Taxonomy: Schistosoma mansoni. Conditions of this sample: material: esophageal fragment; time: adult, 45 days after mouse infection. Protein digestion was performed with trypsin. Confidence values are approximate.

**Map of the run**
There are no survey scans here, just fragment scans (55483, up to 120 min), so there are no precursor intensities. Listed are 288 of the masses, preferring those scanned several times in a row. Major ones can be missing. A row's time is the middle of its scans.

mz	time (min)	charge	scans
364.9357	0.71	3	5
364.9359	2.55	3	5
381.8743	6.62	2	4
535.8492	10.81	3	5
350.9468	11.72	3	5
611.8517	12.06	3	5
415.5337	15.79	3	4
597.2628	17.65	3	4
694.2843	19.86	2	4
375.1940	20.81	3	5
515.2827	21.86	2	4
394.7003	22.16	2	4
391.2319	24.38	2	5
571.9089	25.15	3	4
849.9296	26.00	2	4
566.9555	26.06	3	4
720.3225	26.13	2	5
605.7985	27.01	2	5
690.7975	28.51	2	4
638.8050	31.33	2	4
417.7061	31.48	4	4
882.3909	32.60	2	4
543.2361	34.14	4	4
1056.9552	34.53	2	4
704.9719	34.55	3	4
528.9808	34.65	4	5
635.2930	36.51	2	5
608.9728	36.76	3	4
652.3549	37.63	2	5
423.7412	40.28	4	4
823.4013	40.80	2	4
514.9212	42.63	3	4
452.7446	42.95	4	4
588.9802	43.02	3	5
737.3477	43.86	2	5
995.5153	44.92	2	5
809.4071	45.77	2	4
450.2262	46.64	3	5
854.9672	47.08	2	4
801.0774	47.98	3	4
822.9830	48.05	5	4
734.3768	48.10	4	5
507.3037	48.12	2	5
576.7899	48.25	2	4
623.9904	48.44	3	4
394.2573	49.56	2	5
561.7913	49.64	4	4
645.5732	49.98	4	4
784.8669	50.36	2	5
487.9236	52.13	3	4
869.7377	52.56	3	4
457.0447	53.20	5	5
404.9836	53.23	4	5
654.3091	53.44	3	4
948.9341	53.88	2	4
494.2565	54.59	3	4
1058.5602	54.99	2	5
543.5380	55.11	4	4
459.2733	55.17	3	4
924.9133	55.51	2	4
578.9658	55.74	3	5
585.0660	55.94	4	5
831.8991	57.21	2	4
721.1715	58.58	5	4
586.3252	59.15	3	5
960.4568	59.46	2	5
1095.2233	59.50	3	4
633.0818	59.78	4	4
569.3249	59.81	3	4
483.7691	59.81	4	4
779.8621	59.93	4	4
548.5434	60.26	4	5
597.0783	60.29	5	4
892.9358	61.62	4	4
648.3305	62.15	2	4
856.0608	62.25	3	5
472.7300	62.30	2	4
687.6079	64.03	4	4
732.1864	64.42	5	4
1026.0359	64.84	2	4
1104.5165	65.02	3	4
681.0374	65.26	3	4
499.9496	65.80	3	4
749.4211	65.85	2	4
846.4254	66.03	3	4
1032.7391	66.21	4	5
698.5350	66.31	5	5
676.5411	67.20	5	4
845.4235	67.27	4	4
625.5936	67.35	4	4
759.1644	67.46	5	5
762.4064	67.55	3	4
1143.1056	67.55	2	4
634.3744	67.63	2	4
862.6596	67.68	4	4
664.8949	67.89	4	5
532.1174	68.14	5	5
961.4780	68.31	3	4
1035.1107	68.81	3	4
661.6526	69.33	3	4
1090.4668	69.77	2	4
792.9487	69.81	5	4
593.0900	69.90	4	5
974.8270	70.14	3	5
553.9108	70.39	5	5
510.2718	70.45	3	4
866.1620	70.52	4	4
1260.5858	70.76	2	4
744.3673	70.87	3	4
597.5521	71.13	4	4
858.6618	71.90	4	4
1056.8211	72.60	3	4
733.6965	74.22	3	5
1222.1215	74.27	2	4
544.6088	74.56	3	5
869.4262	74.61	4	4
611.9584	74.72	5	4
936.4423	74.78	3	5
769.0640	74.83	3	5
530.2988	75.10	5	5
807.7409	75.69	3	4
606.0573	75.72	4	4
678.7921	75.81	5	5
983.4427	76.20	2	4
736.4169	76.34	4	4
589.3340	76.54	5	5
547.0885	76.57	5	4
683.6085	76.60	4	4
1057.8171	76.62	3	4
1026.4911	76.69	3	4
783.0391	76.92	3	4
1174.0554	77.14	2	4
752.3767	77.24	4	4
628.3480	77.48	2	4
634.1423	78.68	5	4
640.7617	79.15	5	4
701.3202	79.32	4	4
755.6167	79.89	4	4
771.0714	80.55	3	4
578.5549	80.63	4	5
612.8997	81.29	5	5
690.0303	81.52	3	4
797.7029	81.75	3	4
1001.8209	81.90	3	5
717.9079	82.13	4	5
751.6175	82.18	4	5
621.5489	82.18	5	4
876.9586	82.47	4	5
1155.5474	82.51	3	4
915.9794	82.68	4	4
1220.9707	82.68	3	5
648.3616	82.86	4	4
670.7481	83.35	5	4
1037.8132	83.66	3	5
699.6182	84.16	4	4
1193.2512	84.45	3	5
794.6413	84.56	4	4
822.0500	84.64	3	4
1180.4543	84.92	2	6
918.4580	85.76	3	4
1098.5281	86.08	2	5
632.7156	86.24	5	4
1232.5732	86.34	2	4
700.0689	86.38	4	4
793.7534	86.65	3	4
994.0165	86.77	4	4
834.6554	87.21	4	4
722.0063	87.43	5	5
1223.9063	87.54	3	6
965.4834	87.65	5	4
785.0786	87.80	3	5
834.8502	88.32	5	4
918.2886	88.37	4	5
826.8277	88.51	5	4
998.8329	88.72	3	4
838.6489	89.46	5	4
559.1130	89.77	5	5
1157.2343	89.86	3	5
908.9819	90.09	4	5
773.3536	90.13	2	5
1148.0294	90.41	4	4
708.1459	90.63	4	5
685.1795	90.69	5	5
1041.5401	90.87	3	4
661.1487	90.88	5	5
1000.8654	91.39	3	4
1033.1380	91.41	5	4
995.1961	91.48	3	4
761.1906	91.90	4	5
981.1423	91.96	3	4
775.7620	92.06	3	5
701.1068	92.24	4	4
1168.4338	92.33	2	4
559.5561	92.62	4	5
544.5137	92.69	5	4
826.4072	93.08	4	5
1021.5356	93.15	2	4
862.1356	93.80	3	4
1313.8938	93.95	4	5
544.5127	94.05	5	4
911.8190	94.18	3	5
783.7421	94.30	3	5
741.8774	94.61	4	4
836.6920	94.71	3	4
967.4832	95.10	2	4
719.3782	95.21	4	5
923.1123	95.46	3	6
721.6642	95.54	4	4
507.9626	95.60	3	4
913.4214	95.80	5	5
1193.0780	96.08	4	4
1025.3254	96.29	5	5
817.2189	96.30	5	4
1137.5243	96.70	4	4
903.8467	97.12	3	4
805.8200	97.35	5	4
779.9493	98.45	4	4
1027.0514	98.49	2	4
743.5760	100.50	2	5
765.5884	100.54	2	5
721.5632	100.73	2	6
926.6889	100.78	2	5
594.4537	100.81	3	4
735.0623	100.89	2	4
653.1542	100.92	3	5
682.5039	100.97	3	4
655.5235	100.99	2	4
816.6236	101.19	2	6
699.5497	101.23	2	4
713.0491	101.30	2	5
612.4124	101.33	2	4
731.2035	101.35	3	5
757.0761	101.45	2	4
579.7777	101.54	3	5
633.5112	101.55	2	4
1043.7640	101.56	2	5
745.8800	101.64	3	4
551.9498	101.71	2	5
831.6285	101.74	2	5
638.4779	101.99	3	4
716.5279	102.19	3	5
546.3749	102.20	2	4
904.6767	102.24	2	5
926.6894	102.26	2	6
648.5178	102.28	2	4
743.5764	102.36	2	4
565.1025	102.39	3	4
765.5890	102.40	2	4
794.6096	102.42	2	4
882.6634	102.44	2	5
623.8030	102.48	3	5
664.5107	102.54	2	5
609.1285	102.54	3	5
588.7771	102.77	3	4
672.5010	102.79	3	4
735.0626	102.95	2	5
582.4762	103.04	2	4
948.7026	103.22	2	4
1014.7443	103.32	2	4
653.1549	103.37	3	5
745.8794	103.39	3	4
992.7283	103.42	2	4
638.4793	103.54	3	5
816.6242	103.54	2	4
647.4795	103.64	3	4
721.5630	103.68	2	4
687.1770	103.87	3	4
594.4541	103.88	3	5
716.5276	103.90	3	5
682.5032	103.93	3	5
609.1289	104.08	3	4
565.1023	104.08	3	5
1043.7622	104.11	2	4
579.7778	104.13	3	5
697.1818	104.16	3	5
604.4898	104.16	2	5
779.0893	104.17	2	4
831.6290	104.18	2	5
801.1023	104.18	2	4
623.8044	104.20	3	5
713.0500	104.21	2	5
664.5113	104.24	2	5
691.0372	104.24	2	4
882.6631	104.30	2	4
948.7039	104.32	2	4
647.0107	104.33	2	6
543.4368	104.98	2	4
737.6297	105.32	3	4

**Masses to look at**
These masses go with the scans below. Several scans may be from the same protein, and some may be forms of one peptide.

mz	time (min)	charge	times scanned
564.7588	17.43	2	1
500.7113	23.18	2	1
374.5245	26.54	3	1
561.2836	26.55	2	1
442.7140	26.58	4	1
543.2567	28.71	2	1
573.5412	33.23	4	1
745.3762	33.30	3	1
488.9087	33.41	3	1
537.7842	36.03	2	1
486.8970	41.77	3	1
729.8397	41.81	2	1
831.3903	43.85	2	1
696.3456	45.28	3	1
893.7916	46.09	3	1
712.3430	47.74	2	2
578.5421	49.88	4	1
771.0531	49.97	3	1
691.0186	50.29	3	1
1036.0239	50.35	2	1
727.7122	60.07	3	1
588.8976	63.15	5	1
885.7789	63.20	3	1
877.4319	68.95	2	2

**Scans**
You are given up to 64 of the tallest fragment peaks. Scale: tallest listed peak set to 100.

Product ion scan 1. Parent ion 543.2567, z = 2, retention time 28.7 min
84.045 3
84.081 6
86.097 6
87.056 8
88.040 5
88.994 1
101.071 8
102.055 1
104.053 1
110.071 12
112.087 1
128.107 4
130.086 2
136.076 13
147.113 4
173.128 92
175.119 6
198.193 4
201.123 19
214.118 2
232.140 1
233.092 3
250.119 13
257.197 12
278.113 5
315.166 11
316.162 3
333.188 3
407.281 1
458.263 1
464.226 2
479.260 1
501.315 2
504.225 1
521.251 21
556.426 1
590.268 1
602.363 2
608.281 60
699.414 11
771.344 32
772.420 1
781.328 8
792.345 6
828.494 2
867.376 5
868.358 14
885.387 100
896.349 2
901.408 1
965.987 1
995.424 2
Matches: {"TVNYSGMTGR": 0.99}
Ion assignments: y1 = 175.119, y2 = 232.140, y3 = 333.188, y4 = 464.226, y5 = 521.251, y6 = 608.281, y7 = 771.344, y8 = 885.387, b2 = 201.123, b3 = 315.166, y3-17 = 316.162, y5-17 = 504.225, y6-18 = 590.268, y8-18 = 867.376, y8-17 = 868.358, a2 = 173.128, VN internal = 214.118, NY-28 internal = 250.119, NY internal = 278.113, imm(N) = 87.056, imm(M) = 104.053, imm(R-17) = 112.087, imm(Y) = 136.076

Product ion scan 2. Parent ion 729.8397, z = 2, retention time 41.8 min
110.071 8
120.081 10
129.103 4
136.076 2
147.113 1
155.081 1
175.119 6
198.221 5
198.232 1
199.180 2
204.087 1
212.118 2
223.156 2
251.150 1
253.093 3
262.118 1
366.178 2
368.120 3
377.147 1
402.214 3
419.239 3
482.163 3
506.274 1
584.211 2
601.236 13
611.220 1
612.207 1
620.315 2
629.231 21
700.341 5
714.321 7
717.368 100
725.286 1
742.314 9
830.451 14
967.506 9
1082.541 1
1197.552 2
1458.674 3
Matches: {"FNDDHIPNSPFR": 0.99}
Ion assignments: y1 = 175.119, y3 = 419.239, y4 = 506.274, y5 = 620.315, y6 = 717.368, y7 = 830.451, y8 = 967.506, y9 = 1082.541, y10 = 1197.552, b2 = 262.118, b3 = 377.147, b5 = 629.231, b6 = 742.314, y3-17 = 402.214, y6-17 = 700.341, b5-18 = 611.220, b5-17 = 612.207, b6-17 = 725.286, a5 = 601.236, a6 = 714.321, precursor = 1458.674, HI-28 internal = 223.156, HI internal = 251.150, DH internal = 253.093, DHI internal = 366.178, DDH internal = 368.120, NDDH internal = 482.163, imm(H) = 110.071, imm(F) = 120.081

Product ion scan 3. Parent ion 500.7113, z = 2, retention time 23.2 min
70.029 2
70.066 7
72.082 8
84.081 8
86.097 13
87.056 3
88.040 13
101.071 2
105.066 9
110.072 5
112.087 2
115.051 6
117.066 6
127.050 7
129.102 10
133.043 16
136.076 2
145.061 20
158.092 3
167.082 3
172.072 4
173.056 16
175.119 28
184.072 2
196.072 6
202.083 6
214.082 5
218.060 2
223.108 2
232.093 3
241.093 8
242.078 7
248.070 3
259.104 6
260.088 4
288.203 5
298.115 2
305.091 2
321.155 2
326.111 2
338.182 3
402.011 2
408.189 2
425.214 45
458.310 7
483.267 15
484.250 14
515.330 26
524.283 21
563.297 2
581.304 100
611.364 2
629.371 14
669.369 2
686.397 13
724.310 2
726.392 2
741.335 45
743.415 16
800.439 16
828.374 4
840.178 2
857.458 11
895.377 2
Matches: {"DGSC[Carbamidomethyl]GVSYR": 0.99}
Ion assignments: y1 = 175.119, y2 = 338.182, y3 = 425.214, y4 = 524.283, y5 = 581.304, y6 = 741.335, y7 = 828.374, b2 = 173.056, b3 = 260.088, y1-17 = 158.092, y2-17 = 321.155, y3-17 = 408.189, y5-18 = 563.297, y6-17 = 724.310, b3-18 = 242.078, a1 = 88.040, a2 = 145.061, a3 = 232.093, C[Carbamidomethyl]G internal = 218.060, SC[Carbamidomethyl] internal = 248.070, GSC[Carbamidomethyl] internal = 305.091, imm(V) = 72.082, imm(R-17) = 112.087, imm(C(cam)) = 133.043, imm(Y) = 136.076
Further peaks fit a co-eluting peptide: SGGGGGNGGLIR, 2+, precursor 501.26. Ions: b3 = 202.083, b4 = 259.104, y2 = 288.203, y4 = 458.310, y5 = 515.330, y6 = 629.371, y7 = 686.397, y8 = 743.415, y9 = 800.439, y10 = 857.458

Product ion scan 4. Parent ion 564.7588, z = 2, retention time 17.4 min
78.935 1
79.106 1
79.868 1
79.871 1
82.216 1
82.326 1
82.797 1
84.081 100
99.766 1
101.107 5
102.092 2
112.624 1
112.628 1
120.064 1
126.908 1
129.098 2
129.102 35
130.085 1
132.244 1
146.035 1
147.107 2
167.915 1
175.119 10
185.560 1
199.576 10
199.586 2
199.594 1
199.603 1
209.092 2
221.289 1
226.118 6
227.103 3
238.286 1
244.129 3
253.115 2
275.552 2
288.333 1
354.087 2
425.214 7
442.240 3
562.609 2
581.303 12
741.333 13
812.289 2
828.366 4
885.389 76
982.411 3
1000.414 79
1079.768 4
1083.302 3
Relative to scan 3, this peptide measures about 128.09 Da heavier. The peaks in common include scan 3's y1, y3, y5, y6 and y7.
Matches: {"KDGSC[Carbamidomethyl]GVSYR": 0.99}
Ion assignments: y1 = 175.119, y3 = 425.214, y5 = 581.303, y6 = 741.333, y7 = 828.366, y8 = 885.389, y9 = 1000.414, b2 = 244.129, y9-18 = 982.411, b2-18 = 226.118, b2-17 = 227.103, a1 = 101.107, imm(K-17) = 84.081

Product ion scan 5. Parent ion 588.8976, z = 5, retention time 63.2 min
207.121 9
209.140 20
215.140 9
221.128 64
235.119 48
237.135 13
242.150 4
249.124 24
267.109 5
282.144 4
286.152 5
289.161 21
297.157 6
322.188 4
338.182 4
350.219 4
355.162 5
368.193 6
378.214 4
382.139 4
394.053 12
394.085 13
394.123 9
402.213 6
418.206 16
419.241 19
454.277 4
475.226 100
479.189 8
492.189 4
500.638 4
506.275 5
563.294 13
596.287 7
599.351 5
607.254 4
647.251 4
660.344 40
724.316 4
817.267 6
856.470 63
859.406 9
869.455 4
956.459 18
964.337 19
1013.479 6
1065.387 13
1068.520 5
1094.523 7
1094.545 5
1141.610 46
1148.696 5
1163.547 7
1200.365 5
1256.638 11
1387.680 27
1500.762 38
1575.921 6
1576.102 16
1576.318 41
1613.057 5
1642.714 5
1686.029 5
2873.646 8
Matches: {"FTPHEN[Deamidated]GAHLVHVLMDERPVPGSPFR": 0.40}
Ion assignments: y2 = 322.188, y3 = 419.241, y4 = 506.275, y5 = 563.294, y6 = 660.344, y8 = 856.470, y10 = 1141.610, y11 = 1256.638, y12 = 1387.680, y13 = 1500.762, b2 = 249.124, y3-17 = 402.213, a2 = 221.128, HLV internal = 350.219, HEN[Deamidated] internal = 382.139, PHEN[Deamidated] internal = 479.189

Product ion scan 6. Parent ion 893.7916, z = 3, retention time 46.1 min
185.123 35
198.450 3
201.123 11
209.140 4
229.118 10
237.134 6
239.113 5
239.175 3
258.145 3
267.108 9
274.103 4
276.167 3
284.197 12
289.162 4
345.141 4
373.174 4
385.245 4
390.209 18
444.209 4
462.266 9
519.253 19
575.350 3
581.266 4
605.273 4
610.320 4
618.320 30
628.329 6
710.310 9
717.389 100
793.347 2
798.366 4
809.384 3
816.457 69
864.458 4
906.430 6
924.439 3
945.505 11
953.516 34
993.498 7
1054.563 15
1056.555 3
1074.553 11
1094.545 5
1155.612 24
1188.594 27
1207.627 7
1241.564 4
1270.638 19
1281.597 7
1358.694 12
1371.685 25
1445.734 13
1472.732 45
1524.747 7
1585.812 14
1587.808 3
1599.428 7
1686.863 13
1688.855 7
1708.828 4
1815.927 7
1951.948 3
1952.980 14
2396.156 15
Matches: {"AIVTGDAVHETITTDTTHVVVETGGR": 0.99}
Ion assignments: y3 = 289.162, y4 = 390.209, y5 = 519.253, y6 = 618.320, y7 = 717.389, y8 = 816.457, y9 = 953.516, y10 = 1054.563, y11 = 1155.612, y12 = 1270.638, y13 = 1371.685, y14 = 1472.732, y15 = 1585.812, y16 = 1686.863, y18 = 1952.980, y23 = 2396.156, b3 = 284.197, b4 = 385.245, b7 = 628.329, b9 = 864.458, b10 = 993.498, b11 = 1094.545, b12 = 1207.627, b15 = 1524.747, b7-18 = 610.320, b17-18 = 1708.828, VT internal = 201.123, VH-28 internal = 209.140, VH internal = 237.134, TH internal = 239.113, VTG internal = 258.145, HE internal = 267.108, TGD internal = 274.103, TGDA internal = 345.141, VTGD internal = 373.174
Further peaks fit a co-eluting peptide: VEISGLNEQNQISVTR, 2+, precursor 893.97. Ions: b2 = 229.118, y2 = 276.167, y4 = 462.266, y5 = 575.350, y8 = 945.505, y9 = 1074.553, y10 = 1188.594, y12 = 1358.694, y13 = 1445.734

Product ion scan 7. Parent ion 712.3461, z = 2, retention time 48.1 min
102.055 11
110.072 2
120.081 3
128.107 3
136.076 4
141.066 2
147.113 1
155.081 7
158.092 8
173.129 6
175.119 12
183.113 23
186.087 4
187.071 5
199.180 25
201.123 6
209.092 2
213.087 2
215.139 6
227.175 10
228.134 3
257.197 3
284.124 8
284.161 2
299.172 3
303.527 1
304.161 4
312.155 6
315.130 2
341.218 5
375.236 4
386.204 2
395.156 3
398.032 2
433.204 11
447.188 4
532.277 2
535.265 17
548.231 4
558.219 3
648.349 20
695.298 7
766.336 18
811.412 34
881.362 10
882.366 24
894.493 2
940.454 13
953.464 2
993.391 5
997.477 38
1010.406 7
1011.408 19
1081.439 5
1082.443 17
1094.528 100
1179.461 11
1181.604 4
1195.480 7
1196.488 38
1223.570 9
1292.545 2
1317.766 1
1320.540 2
Matches: {"VTEPGEYLC[Carbamidomethyl]SIR": 0.99}
Ion assignments: y1 = 175.119, y3 = 375.236, y4 = 535.265, y5 = 648.349, y6 = 811.412, y7 = 940.454, y8 = 997.477, y9 = 1094.528, y10 = 1223.570, b2 = 201.123, y1-17 = 158.092, b2-18 = 183.113, b3-18 = 312.155, a2 = 173.129, PG internal = 155.081, GE internal = 187.071, EPG internal = 284.124, PGEY internal = 447.188, imm(E) = 102.055, imm(Y) = 136.076
Further peaks fit a co-eluting peptide: LLNAEDAFDEER, 2+, precursor 711.33. Ions: b2 = 227.175, y2 = 304.161, b3 = 341.218, y3 = 433.204, y4 = 548.231, y5 = 695.298, y6 = 766.336, y7 = 881.362, y8 = 1010.406, y9 = 1081.439, y10 = 1195.480

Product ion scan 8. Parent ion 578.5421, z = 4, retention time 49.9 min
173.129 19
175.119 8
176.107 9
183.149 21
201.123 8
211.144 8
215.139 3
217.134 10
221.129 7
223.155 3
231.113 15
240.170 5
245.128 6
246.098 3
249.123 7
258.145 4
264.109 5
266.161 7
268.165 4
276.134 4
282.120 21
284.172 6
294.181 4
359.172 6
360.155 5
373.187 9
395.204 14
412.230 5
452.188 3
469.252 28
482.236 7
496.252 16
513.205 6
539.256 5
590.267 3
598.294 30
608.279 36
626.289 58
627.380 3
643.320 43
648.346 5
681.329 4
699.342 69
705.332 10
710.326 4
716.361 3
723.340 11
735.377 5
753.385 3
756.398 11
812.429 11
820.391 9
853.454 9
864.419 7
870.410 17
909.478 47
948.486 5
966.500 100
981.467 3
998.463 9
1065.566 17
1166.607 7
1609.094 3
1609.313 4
Matches: {"GSHISGSPFQFTVGPITEGGAHK": 0.99}
Ion assignments: y2 = 284.172, y4 = 412.230, y5 = 469.252, y6 = 598.294, y7 = 699.342, y8 = 812.429, y9 = 909.478, y10 = 966.500, y11 = 1065.566, y12 = 1166.607, b3 = 282.120, b4 = 395.204, b5 = 482.236, b6 = 539.256, b7 = 626.289, b8 = 723.340, b9 = 870.410, b10 = 998.463, y2-18 = 266.161, y7-18 = 681.329, y10-18 = 948.486, y13-18^2 = 648.346, b3-18 = 264.109, b7-18 = 608.279, b8-18 = 705.332, IS-28 internal = 173.129, PI-28 internal = 183.149, IS internal = 201.123, PI internal = 211.144, IT internal = 215.139, PF-28 internal = 217.134, FT-28 internal = 221.129, FT-18 internal = 231.113, PF internal = 245.128, FT internal = 249.123, ISG internal = 258.145, GPI internal = 268.165, FQ internal = 276.134, PFQ internal = 373.187

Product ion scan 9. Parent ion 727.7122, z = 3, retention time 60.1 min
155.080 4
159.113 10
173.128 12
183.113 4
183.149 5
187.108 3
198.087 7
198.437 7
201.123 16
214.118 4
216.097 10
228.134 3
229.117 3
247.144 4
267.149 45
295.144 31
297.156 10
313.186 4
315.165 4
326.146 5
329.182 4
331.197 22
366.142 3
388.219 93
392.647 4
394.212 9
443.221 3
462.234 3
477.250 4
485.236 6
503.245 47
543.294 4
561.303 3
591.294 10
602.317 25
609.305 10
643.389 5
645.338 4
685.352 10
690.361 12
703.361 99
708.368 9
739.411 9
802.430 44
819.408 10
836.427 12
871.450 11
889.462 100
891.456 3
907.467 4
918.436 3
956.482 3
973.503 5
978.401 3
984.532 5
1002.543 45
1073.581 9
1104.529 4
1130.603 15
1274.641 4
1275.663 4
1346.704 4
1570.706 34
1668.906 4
Matches: {"FFVNTVQAGSGALSVTVDGPSK": 0.99}
Ion assignments: y3 = 331.197, y4 = 388.219, y5 = 503.245, y6 = 602.317, y7 = 703.361, y8 = 802.430, y9 = 889.462, y10 = 1002.543, y11 = 1073.581, y12 = 1130.603, b2 = 295.144, b3 = 394.212, b5 = 609.305, b6 = 708.368, b7 = 836.427, b8 = 907.467, y3-18 = 313.186, y5-18 = 485.236, y7-18 = 685.352, y9-18 = 871.450, y10-18 = 984.532, b5-18 = 591.294, b6-18 = 690.361, b7-17 = 819.408, a2 = 267.149, GP internal = 155.080, SV-28 internal = 159.113, TV-28 internal = 173.128, TV-18 internal = 183.113, SV internal = 187.108, NT-18 internal = 198.087, TV internal = 201.123, VN internal = 214.118, NT internal = 216.097, VQ internal = 228.134, FV internal = 247.144, VNT-18 internal = 297.156, VNT internal = 315.165, TVQ internal = 329.182, NTVQ internal = 443.221, FVNT internal = 462.234

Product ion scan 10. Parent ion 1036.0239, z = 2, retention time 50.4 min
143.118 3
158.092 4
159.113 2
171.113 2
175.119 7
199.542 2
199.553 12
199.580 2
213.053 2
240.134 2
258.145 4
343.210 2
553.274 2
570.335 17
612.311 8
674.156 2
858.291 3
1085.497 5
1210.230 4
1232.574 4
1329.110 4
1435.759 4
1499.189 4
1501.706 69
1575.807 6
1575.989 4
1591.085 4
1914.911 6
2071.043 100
Matches: {"GLSVGRPTAFTVNYSGMTGR": 0.90}
Ion assignments: y1 = 175.119, y10 = 1085.497, y11 = 1232.574, y14 = 1501.706, b2 = 171.113, b3 = 258.145, b6 = 570.335, y1-17 = 158.092, b3-18 = 240.134, a2 = 143.118, precursor = 2071.043

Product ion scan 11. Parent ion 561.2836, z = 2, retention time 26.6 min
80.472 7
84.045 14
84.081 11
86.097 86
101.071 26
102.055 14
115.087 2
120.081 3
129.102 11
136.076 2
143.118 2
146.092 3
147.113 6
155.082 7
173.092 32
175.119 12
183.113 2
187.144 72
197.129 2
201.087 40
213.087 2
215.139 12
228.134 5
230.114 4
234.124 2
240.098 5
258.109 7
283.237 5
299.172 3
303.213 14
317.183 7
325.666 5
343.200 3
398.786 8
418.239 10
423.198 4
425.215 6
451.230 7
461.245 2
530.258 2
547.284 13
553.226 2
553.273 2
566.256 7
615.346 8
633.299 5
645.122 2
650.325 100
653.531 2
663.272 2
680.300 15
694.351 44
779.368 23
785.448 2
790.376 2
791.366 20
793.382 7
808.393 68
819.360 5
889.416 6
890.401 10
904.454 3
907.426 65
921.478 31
Matches: {"AEINFEDRK": 0.99}
Ion assignments: y1 = 147.113, y2 = 303.213, y3 = 418.239, y4 = 547.284, y5 = 694.351, y6 = 808.393, y7 = 921.478, y7^2 = 461.245, b2 = 201.087, b7 = 819.360, y1-18 = 129.102, y4-17 = 530.258, y6-18 = 790.376, y6-17 = 791.366, y7-17 = 904.454, a2 = 173.092, IN internal = 228.134, imm(E-18) = 84.045, imm(K-17) = 84.081, imm(L/I) = 86.097, imm(E) = 102.055, imm(F) = 120.081

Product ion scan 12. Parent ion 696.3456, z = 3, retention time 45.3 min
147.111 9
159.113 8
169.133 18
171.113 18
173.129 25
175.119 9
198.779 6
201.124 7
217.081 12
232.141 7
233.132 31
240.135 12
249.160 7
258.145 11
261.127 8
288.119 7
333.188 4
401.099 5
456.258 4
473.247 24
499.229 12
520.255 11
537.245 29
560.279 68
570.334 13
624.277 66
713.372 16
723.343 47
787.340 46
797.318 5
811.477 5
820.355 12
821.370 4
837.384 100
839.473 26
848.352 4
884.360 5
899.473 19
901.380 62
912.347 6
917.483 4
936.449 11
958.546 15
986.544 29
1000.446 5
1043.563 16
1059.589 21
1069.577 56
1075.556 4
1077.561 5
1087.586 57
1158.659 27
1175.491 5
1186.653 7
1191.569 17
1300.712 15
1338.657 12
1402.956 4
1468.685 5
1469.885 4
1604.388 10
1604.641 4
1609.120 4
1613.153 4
Against scan 10, the neutral mass is about 15.98 Da heavier. Recurring here: scan 10's b2, b3, b6 and y1.
Matches: {"GLSVGRPTAFTVNYSGM[Oxidation]TGR": 0.90}
Ion assignments: y1 = 175.119, y2 = 232.141, y3 = 333.188, y5 = 537.245, y6 = 624.277, y7 = 787.340, y8 = 901.380, y9 = 1000.446, b2 = 171.113, b3 = 258.145, b6 = 570.334, b9 = 839.473, b10 = 986.544, b11 = 1087.586, b12 = 1186.653, b13 = 1300.712, y5-64 = 473.247, y6-64 = 560.279, y7-64 = 723.343, y8-64 = 837.384, y8-17 = 884.360, y9-64 = 936.449, b3-18 = 240.135, b11-18 = 1069.577, a9 = 811.477, a10 = 958.546, a11 = 1059.589, a12 = 1158.659, LS-28 internal = 173.129, LS internal = 201.124

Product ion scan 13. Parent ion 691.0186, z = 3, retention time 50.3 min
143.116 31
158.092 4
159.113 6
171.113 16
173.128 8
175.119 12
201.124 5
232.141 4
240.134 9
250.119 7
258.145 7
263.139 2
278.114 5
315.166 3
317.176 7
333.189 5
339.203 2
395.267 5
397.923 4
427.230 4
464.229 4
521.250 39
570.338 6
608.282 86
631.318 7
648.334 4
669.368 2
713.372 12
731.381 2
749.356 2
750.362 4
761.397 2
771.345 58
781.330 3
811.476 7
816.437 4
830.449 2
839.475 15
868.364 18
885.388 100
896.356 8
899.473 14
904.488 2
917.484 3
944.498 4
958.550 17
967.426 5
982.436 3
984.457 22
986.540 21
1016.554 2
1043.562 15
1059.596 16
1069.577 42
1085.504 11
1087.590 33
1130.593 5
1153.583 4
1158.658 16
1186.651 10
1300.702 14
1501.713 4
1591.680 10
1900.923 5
Same neutral mass as scan 10, at another charge and at about the same time. Recurring here: that scan's b2, b3, b6, y1, y10 and y14.
Matches: {"GLSVGRPTAFTVNYSGMTGR": 0.99}
Ion assignments: y1 = 175.119, y2 = 232.141, y3 = 333.189, y4 = 464.229, y5 = 521.250, y6 = 608.282, y7 = 771.345, y8 = 885.388, y9 = 984.457, y10 = 1085.504, y14 = 1501.713, y18 = 1900.923, b2 = 171.113, b3 = 258.145, b6 = 570.338, b9 = 839.475, b10 = 986.540, b11 = 1087.590, b12 = 1186.651, b13 = 1300.702, y1-17 = 158.092, y8-17 = 868.364, y9-17 = 967.426, b3-18 = 240.134, b4-18 = 339.203, b11-18 = 1069.577, a2 = 143.116, a9 = 811.476, a10 = 958.550, a11 = 1059.596, a12 = 1158.658, LS-28 internal = 173.128, LS internal = 201.124, NY-28 internal = 250.119, NY internal = 278.114, TVN internal = 315.166

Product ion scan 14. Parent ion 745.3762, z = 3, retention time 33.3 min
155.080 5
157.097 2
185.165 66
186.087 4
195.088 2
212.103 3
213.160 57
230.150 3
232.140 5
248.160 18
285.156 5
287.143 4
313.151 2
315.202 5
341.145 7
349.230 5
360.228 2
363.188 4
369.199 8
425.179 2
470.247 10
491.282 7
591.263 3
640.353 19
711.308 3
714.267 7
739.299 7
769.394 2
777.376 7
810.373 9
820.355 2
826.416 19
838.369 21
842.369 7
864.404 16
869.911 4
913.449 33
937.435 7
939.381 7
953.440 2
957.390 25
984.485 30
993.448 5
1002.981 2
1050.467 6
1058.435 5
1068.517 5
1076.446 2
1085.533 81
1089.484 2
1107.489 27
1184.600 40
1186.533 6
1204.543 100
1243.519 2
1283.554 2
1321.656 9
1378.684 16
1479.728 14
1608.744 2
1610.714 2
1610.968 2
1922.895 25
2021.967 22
Matches: {"VLVGQEETGHVTASGEGLTHGR": 0.99}
Ion assignments: y2 = 232.140, y3 = 369.199, y4 = 470.247, y6 = 640.353, y7 = 769.394, y8 = 826.416, y10 = 984.485, y11 = 1085.533, y12 = 1184.600, y14 = 1378.684, y15 = 1479.728, y19 = 1922.895, y20 = 2021.967, b2 = 213.160, y19-17^2 = 953.440, a2 = 185.165, VG internal = 157.097, GQ internal = 186.087, GH internal = 195.088, VGQ internal = 285.156, ETGH internal = 425.179

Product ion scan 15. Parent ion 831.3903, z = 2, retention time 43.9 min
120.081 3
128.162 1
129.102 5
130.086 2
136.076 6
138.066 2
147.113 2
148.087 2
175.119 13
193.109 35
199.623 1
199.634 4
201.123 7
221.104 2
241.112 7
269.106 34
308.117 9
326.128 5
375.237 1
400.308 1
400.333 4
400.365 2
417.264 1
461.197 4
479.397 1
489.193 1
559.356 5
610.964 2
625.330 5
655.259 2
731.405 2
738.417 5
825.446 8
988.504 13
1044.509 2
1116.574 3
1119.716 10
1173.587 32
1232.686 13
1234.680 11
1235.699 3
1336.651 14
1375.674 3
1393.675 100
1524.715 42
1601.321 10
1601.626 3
Matches: {"HMGYGQYSISYTVR": 0.99}
Ion assignments: y1 = 175.119, y3 = 375.237, y5 = 625.330, y6 = 738.417, y7 = 825.446, y8 = 988.504, y9 = 1116.574, y10 = 1173.587, y11 = 1336.651, y12 = 1393.675, y13 = 1524.715, b2 = 269.106, b3 = 326.128, b4 = 489.193, y12-18 = 1375.674, b3-18 = 308.117, a2 = 241.112, a4 = 461.197, SI internal = 201.123, imm(Y) = 136.076

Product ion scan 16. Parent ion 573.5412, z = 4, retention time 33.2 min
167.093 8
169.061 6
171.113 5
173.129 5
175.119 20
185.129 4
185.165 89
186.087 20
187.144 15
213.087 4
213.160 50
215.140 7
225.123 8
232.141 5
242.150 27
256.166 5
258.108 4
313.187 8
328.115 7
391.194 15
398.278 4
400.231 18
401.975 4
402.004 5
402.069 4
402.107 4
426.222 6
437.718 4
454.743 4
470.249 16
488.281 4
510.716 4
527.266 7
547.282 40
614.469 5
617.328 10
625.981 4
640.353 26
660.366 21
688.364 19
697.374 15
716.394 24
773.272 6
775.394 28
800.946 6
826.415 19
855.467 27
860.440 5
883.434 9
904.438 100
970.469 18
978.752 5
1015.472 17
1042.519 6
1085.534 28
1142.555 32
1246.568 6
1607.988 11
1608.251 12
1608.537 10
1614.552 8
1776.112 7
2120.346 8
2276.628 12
Compared with scan 14, the neutral mass is about 57.03 Da heavier. Recurring here: that scan's b2 and y2. Moved by the same mass: scan 14's y3 to 426.222, y4 to 527.266, y6 to 697.374, y7 to 826.415, y8 to 883.434.
Matches: {"VLVGQEETGHVTASGEGLTH[Carbamidomethyl]GR": 0.90}
Ion assignments: y1 = 175.119, y2 = 232.141, y3 = 426.222, y4 = 527.266, y5 = 640.353, y6 = 697.374, y7 = 826.415, y8 = 883.434, y9 = 970.469, y11 = 1142.555, b2 = 213.160, a2 = 185.165

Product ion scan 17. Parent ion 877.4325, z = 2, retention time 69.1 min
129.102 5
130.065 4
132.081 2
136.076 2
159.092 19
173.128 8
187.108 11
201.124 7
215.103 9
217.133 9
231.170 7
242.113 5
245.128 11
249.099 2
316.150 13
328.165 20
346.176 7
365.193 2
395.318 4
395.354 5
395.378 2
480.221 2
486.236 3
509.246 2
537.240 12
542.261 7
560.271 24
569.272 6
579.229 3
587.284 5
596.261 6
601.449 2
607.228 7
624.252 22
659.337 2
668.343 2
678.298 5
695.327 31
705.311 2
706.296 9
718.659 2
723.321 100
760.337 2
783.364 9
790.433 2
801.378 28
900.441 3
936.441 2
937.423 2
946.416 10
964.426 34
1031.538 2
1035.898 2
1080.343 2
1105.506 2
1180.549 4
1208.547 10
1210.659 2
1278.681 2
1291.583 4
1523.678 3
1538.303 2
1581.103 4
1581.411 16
Matches: {"WGDQHVPGSPFTVDVI": 0.90}
Ion assignments: y2 = 231.170, y7 = 790.433, y10 = 1031.538, b5 = 624.252, b6 = 723.321, b9 = 964.426, b11 = 1208.547, b14 = 1523.678, b5-17 = 607.228, b6-18 = 705.311, b6-17 = 706.296, b9-18 = 946.416, b11-17^2 = 596.261, b12-18 = 1291.583, a6 = 695.327, a11 = 1180.549, TV-28 internal = 173.128, VD-28 internal = 187.108, TV internal = 201.124, VD internal = 215.103, PF-28 internal = 217.133, PGS internal = 242.113, PF internal = 245.128, TVD internal = 316.150, PFT-18 internal = 328.165, PFT internal = 346.176, QHV internal = 365.193, DQHV internal = 480.221, PGSPF internal = 486.236, PFTVD internal = 560.271, PGSPFT internal = 587.284, PFTVDV internal = 659.337, imm(W) = 159.092

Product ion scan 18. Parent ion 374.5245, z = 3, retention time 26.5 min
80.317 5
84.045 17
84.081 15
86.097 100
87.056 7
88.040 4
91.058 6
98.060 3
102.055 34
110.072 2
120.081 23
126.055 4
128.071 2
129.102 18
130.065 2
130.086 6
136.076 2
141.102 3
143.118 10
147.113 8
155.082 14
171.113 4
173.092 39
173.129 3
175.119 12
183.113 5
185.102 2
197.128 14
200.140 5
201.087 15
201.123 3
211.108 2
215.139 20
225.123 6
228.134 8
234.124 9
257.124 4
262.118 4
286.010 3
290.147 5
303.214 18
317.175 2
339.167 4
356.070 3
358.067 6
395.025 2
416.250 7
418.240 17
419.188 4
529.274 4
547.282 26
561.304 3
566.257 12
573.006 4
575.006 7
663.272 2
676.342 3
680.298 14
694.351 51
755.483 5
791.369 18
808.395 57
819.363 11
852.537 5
The same neutral mass as scan 11, in a different charge state and at about the same time. Shared peaks include scan 11's b2, y1, y2, y3, y4, y5 and y6.
Matches: {"AEINFEDRK": 0.99}
Ion assignments: y1 = 147.113, y2 = 303.214, y3 = 418.240, y4 = 547.282, y5 = 694.351, y6 = 808.395, b2 = 201.087, y1-18 = 129.102, y1-17 = 130.086, y4-18 = 529.274, y5-18 = 676.342, y5-17^2 = 339.167, y6-17 = 791.369, a2 = 173.092, IN-28 internal = 200.140, IN internal = 228.134, NF-28 internal = 234.124, NF internal = 262.118, imm(E-18) = 84.045, imm(K-17) = 84.081, imm(L/I) = 86.097, imm(N) = 87.056, imm(D) = 88.040, imm(E) = 102.055, imm(F) = 120.081

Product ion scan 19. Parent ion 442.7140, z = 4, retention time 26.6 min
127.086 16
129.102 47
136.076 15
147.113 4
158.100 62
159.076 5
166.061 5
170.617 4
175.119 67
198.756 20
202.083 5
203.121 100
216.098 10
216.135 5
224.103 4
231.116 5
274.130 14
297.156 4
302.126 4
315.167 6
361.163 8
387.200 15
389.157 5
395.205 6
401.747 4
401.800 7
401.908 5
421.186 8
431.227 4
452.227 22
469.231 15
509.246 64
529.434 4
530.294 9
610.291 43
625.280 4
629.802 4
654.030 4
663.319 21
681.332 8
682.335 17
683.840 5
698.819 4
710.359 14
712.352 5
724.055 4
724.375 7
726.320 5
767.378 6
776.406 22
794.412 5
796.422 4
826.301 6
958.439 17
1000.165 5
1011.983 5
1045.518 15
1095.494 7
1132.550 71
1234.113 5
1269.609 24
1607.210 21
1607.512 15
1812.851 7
Matches: {"MVNGPHSNFGPSRPDR": 0.98}
Ion assignments: y1 = 175.119, y3 = 387.200, y9 = 1045.518, y10 = 1132.550, y11 = 1269.609, y12^2 = 683.840, y13^2 = 712.352, b2 = 231.116, y6-17 = 710.359, y7-17 = 767.378, a2 = 203.121

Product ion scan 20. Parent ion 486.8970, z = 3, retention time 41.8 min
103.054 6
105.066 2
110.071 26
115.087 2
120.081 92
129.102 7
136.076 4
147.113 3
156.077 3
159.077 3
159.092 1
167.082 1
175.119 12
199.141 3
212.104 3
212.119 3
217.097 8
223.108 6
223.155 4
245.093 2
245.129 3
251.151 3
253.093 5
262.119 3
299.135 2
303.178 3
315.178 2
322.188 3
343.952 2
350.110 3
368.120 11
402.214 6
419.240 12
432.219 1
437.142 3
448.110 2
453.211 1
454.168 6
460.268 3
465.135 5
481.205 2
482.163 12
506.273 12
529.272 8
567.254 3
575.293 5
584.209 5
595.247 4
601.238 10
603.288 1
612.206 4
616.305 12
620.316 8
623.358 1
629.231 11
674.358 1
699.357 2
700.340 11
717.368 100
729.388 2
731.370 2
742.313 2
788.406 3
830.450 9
Same neutral mass as scan 2, at another charge and at about the same time. The peaks in common include scan 2's b5, b6, y1, y3, y4, y5, y6 and y7.
Matches: {"FNDDHIPNSPFR": 0.99}
Ion assignments: y1 = 175.119, y2 = 322.188, y3 = 419.240, y4 = 506.273, y5 = 620.316, y6 = 717.368, y7 = 830.450, b2 = 262.119, b5 = 629.231, b6 = 742.313, y3-17 = 402.214, y4-17^2 = 245.129, y5-17 = 603.288, y6-18 = 699.357, y6-17 = 700.340, b2-17 = 245.093, b5-17 = 612.206, a5 = 601.238, PN internal = 212.104, HI-28 internal = 223.155, HI internal = 251.151, DH internal = 253.093, PNS internal = 299.135, DDH internal = 368.120, DDHI internal = 481.205, NDDH internal = 482.163, imm(H) = 110.071, imm(F) = 120.081

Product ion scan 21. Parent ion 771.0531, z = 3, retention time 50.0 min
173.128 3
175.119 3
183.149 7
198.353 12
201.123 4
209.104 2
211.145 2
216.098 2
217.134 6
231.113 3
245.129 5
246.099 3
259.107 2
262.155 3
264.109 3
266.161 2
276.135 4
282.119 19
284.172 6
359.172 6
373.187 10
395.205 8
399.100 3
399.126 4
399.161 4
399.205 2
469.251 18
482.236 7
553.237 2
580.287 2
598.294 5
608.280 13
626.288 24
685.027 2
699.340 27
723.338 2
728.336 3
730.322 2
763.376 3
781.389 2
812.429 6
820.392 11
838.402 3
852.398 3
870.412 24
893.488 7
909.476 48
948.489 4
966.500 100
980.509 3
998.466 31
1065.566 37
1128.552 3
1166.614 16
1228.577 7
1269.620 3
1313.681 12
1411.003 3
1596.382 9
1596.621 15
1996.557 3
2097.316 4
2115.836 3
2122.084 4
Same neutral mass as scan 8, at another charge and at about the same time. Recurring here: that scan's y5, y6, y7, y8, y9, y10, y11 and y12.
Matches: {"GSHISGSPFQFTVGPITEGGAHK": 0.99}
Ion assignments: y2 = 284.172, y5 = 469.251, y6 = 598.294, y7 = 699.340, y8 = 812.429, y9 = 909.476, y10 = 966.500, y11 = 1065.566, y12 = 1166.614, y13 = 1313.681, b3 = 282.119, b4 = 395.205, b5 = 482.236, b7 = 626.288, b8 = 723.338, b9 = 870.412, b10 = 998.466, y2-18 = 266.161, y6-18 = 580.287, y10-18 = 948.489, b3-18 = 264.109, b7-18 = 608.280, b9-18 = 852.398, b12-18 = 1228.577, IS-28 internal = 173.128, PI-28 internal = 183.149, IS internal = 201.123, AH internal = 209.104, PI internal = 211.145, PF-28 internal = 217.134, PF internal = 245.129, FQ internal = 276.135, PFQ internal = 373.187

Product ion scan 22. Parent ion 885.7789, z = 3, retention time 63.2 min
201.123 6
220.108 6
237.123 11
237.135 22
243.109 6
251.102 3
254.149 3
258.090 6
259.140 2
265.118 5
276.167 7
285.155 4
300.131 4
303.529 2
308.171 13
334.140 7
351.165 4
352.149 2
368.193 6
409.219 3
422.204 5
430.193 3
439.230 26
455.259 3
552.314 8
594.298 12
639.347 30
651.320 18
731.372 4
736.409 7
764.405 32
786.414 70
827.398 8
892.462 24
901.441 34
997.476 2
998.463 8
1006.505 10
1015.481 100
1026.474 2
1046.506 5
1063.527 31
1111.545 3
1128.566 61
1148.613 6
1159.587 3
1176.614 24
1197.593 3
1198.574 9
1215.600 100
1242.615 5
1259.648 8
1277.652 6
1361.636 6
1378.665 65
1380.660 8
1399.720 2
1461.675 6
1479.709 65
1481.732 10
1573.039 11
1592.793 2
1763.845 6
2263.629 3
Matches: {"VHATGQGLQNGLTYSLNDFSIYTR": 0.99}
Ion assignments: y2 = 276.167, y3 = 439.230, y4 = 552.314, y5 = 639.347, y6 = 786.414, y7 = 901.441, y8 = 1015.481, y9 = 1128.566, y10 = 1215.600, y11 = 1378.665, y12 = 1479.709, y13 = 1592.793, y15 = 1763.845, b2 = 237.135, b3 = 308.171, b4 = 409.219, b6 = 594.298, b7 = 651.320, b8 = 764.405, b9 = 892.462, b10 = 1006.505, b11 = 1063.527, b12 = 1176.614, b13 = 1277.652, y2-17 = 259.140, y3-17 = 422.204, y8-18 = 997.476, y8-17 = 998.463, y9-17 = 1111.545, y10-18 = 1197.593, y10-17 = 1198.574, y11-17 = 1361.636, b11-17 = 1046.506, b12-17 = 1159.587, b13-18 = 1259.648, a8 = 736.409, a12 = 1148.613, SL internal = 201.123, TY-28 internal = 237.123, QN internal = 243.109, YS internal = 251.102, TY internal = 265.118, NGL internal = 285.155, QNG internal = 300.131, TYS-18 internal = 334.140, TYS internal = 352.149, SLND internal = 430.193

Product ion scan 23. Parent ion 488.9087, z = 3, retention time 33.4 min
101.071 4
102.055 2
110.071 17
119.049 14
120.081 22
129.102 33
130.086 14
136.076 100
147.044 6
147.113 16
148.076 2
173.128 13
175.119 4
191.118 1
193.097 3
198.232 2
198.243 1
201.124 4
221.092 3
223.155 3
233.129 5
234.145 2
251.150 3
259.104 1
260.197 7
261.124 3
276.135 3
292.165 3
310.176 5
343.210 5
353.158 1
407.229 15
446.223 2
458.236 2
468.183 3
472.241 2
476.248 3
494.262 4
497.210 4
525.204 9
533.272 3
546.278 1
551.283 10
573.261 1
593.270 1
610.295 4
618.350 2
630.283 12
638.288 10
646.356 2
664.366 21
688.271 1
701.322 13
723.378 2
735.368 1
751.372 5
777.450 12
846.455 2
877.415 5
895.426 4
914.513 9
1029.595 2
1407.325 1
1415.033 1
Matches: {"YGDSQHIIGSPYK": 0.99}
Ion assignments: y1 = 147.113, y2 = 310.176, y3 = 407.229, y4 = 494.262, y5 = 551.283, y6 = 664.366, y7 = 777.450, y8 = 914.513, b2 = 221.092, b6 = 688.271, y1-18 = 129.102, y1-17 = 130.086, y2-18 = 292.165, y4-18 = 476.248, y5-18 = 533.272, y6-18 = 646.356, a2 = 193.097, HI-28 internal = 223.155, PY-28 internal = 233.129, HI internal = 251.150, PY internal = 261.124, SQH internal = 353.158, DSQH internal = 468.183, imm(Q) = 101.071, imm(H) = 110.071, imm(Y) = 136.076

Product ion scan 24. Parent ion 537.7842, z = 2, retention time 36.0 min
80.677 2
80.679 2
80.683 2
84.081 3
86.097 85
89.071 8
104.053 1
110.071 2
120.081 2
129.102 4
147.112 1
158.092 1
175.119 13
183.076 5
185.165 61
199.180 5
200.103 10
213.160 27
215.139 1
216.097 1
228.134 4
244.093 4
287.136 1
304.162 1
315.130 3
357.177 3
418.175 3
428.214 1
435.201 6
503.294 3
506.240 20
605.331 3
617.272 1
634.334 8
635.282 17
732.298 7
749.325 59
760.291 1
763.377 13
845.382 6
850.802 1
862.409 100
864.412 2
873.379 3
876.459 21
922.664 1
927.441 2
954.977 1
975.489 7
Matches: {"VIINEAMER": 0.99}
Ion assignments: y1 = 175.119, y2 = 304.162, y3 = 435.201, y4 = 506.240, y5 = 635.282, y6 = 749.325, y7 = 862.409, y8 = 975.489, b2 = 213.160, y1-17 = 158.092, y2-17 = 287.136, y3-17 = 418.175, y5-18 = 617.272, y6-17 = 732.298, y7-17 = 845.382, a2 = 185.165, NE-28 internal = 216.097, IN internal = 228.134, NE internal = 244.093, NEA internal = 315.130, INE internal = 357.177, INEA internal = 428.214, imm(L/I) = 86.097, imm(M) = 104.053
Further peaks fit a co-eluting peptide: AQLEMSQIR, 2+, precursor 538.28. Ions: b2 = 200.103, y4 = 503.294, y5 = 634.334, y6 = 763.377, y7 = 876.459

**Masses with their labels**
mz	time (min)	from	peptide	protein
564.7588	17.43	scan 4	KDGSC[Carbamidomethyl]GVSYR	Filamin (A0A3Q0KB95)
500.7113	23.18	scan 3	DGSC[Carbamidomethyl]GVSYR	Filamin (A0A3Q0KB95)
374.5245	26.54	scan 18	AEINFEDRK	Filamin (A0A3Q0KB95)
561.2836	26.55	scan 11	AEINFEDRK	Filamin (A0A3Q0KB95)
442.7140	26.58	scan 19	MVNGPHSNFGPSRPDR	Filamin (A0A3Q0KB95)
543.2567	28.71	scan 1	TVNYSGMTGR	Filamin (A0A3Q0KB95)
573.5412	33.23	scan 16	VLVGQEETGHVTASGEGLTH[Carbamidomethyl]GR	Filamin (A0A3Q0KB95)
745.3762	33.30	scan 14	VLVGQEETGHVTASGEGLTHGR	Filamin (A0A3Q0KB95)
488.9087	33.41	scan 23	YGDSQHIIGSPYK	Filamin (A0A3Q0KB95)
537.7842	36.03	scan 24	VIINEAMER	Filamin (A0A3Q0KB95)
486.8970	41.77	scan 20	FNDDHIPNSPFR	Filamin (A0A3Q0KB95)
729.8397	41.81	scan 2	FNDDHIPNSPFR	Filamin (A0A3Q0KB95)
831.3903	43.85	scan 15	HMGYGQYSISYTVR	Filamin (A0A3Q0KB95)
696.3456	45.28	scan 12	GLSVGRPTAFTVNYSGM[Oxidation]TGR	Filamin (A0A3Q0KB95)
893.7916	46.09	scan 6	AIVTGDAVHETITTDTTHVVVETGGR	Filamin (A0A3Q0KB95)
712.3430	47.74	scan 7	VTEPGEYLC[Carbamidomethyl]SIR	Filamin (A0A3Q0KB95)
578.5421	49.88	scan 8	GSHISGSPFQFTVGPITEGGAHK	Filamin (A0A3Q0KB95)
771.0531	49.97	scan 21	GSHISGSPFQFTVGPITEGGAHK	Filamin (A0A3Q0KB95)
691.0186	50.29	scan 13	GLSVGRPTAFTVNYSGMTGR	Filamin (A0A3Q0KB95)
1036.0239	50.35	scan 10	GLSVGRPTAFTVNYSGMTGR	Filamin (A0A3Q0KB95)
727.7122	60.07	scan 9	FFVNTVQAGSGALSVTVDGPSK	Filamin (A0A3Q0KB95)
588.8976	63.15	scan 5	FTPHEN[Deamidated]GAHLVHVLMDERPVPGSPFR (only a guess)	Filamin (A0A3Q0KB95), if the peptide is right
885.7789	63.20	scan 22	VHATGQGLQNGLTYSLNDFSIYTR	Filamin (A0A3Q0KB95)
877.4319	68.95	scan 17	WGDQHVPGSPFTVDVI	Filamin (A0A3Q0KB95)

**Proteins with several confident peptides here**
- Scans 1, 2, 3, 4, 6, 7, 8, 9, 10, 11, 12, 13, 14, 15, 16, 17, 18, 19, 20, 21, 22, 23 and 24: 17 peptides of Filamin (A0A3Q0KB95). These scans cover residues 2056-2102, 2119-2169, 2188-2207, 2262-2283, 2290-2311, 2341-2395, 2444-2457 and 2468-2483 of its 2483 residues. Scan 5 may belong here too.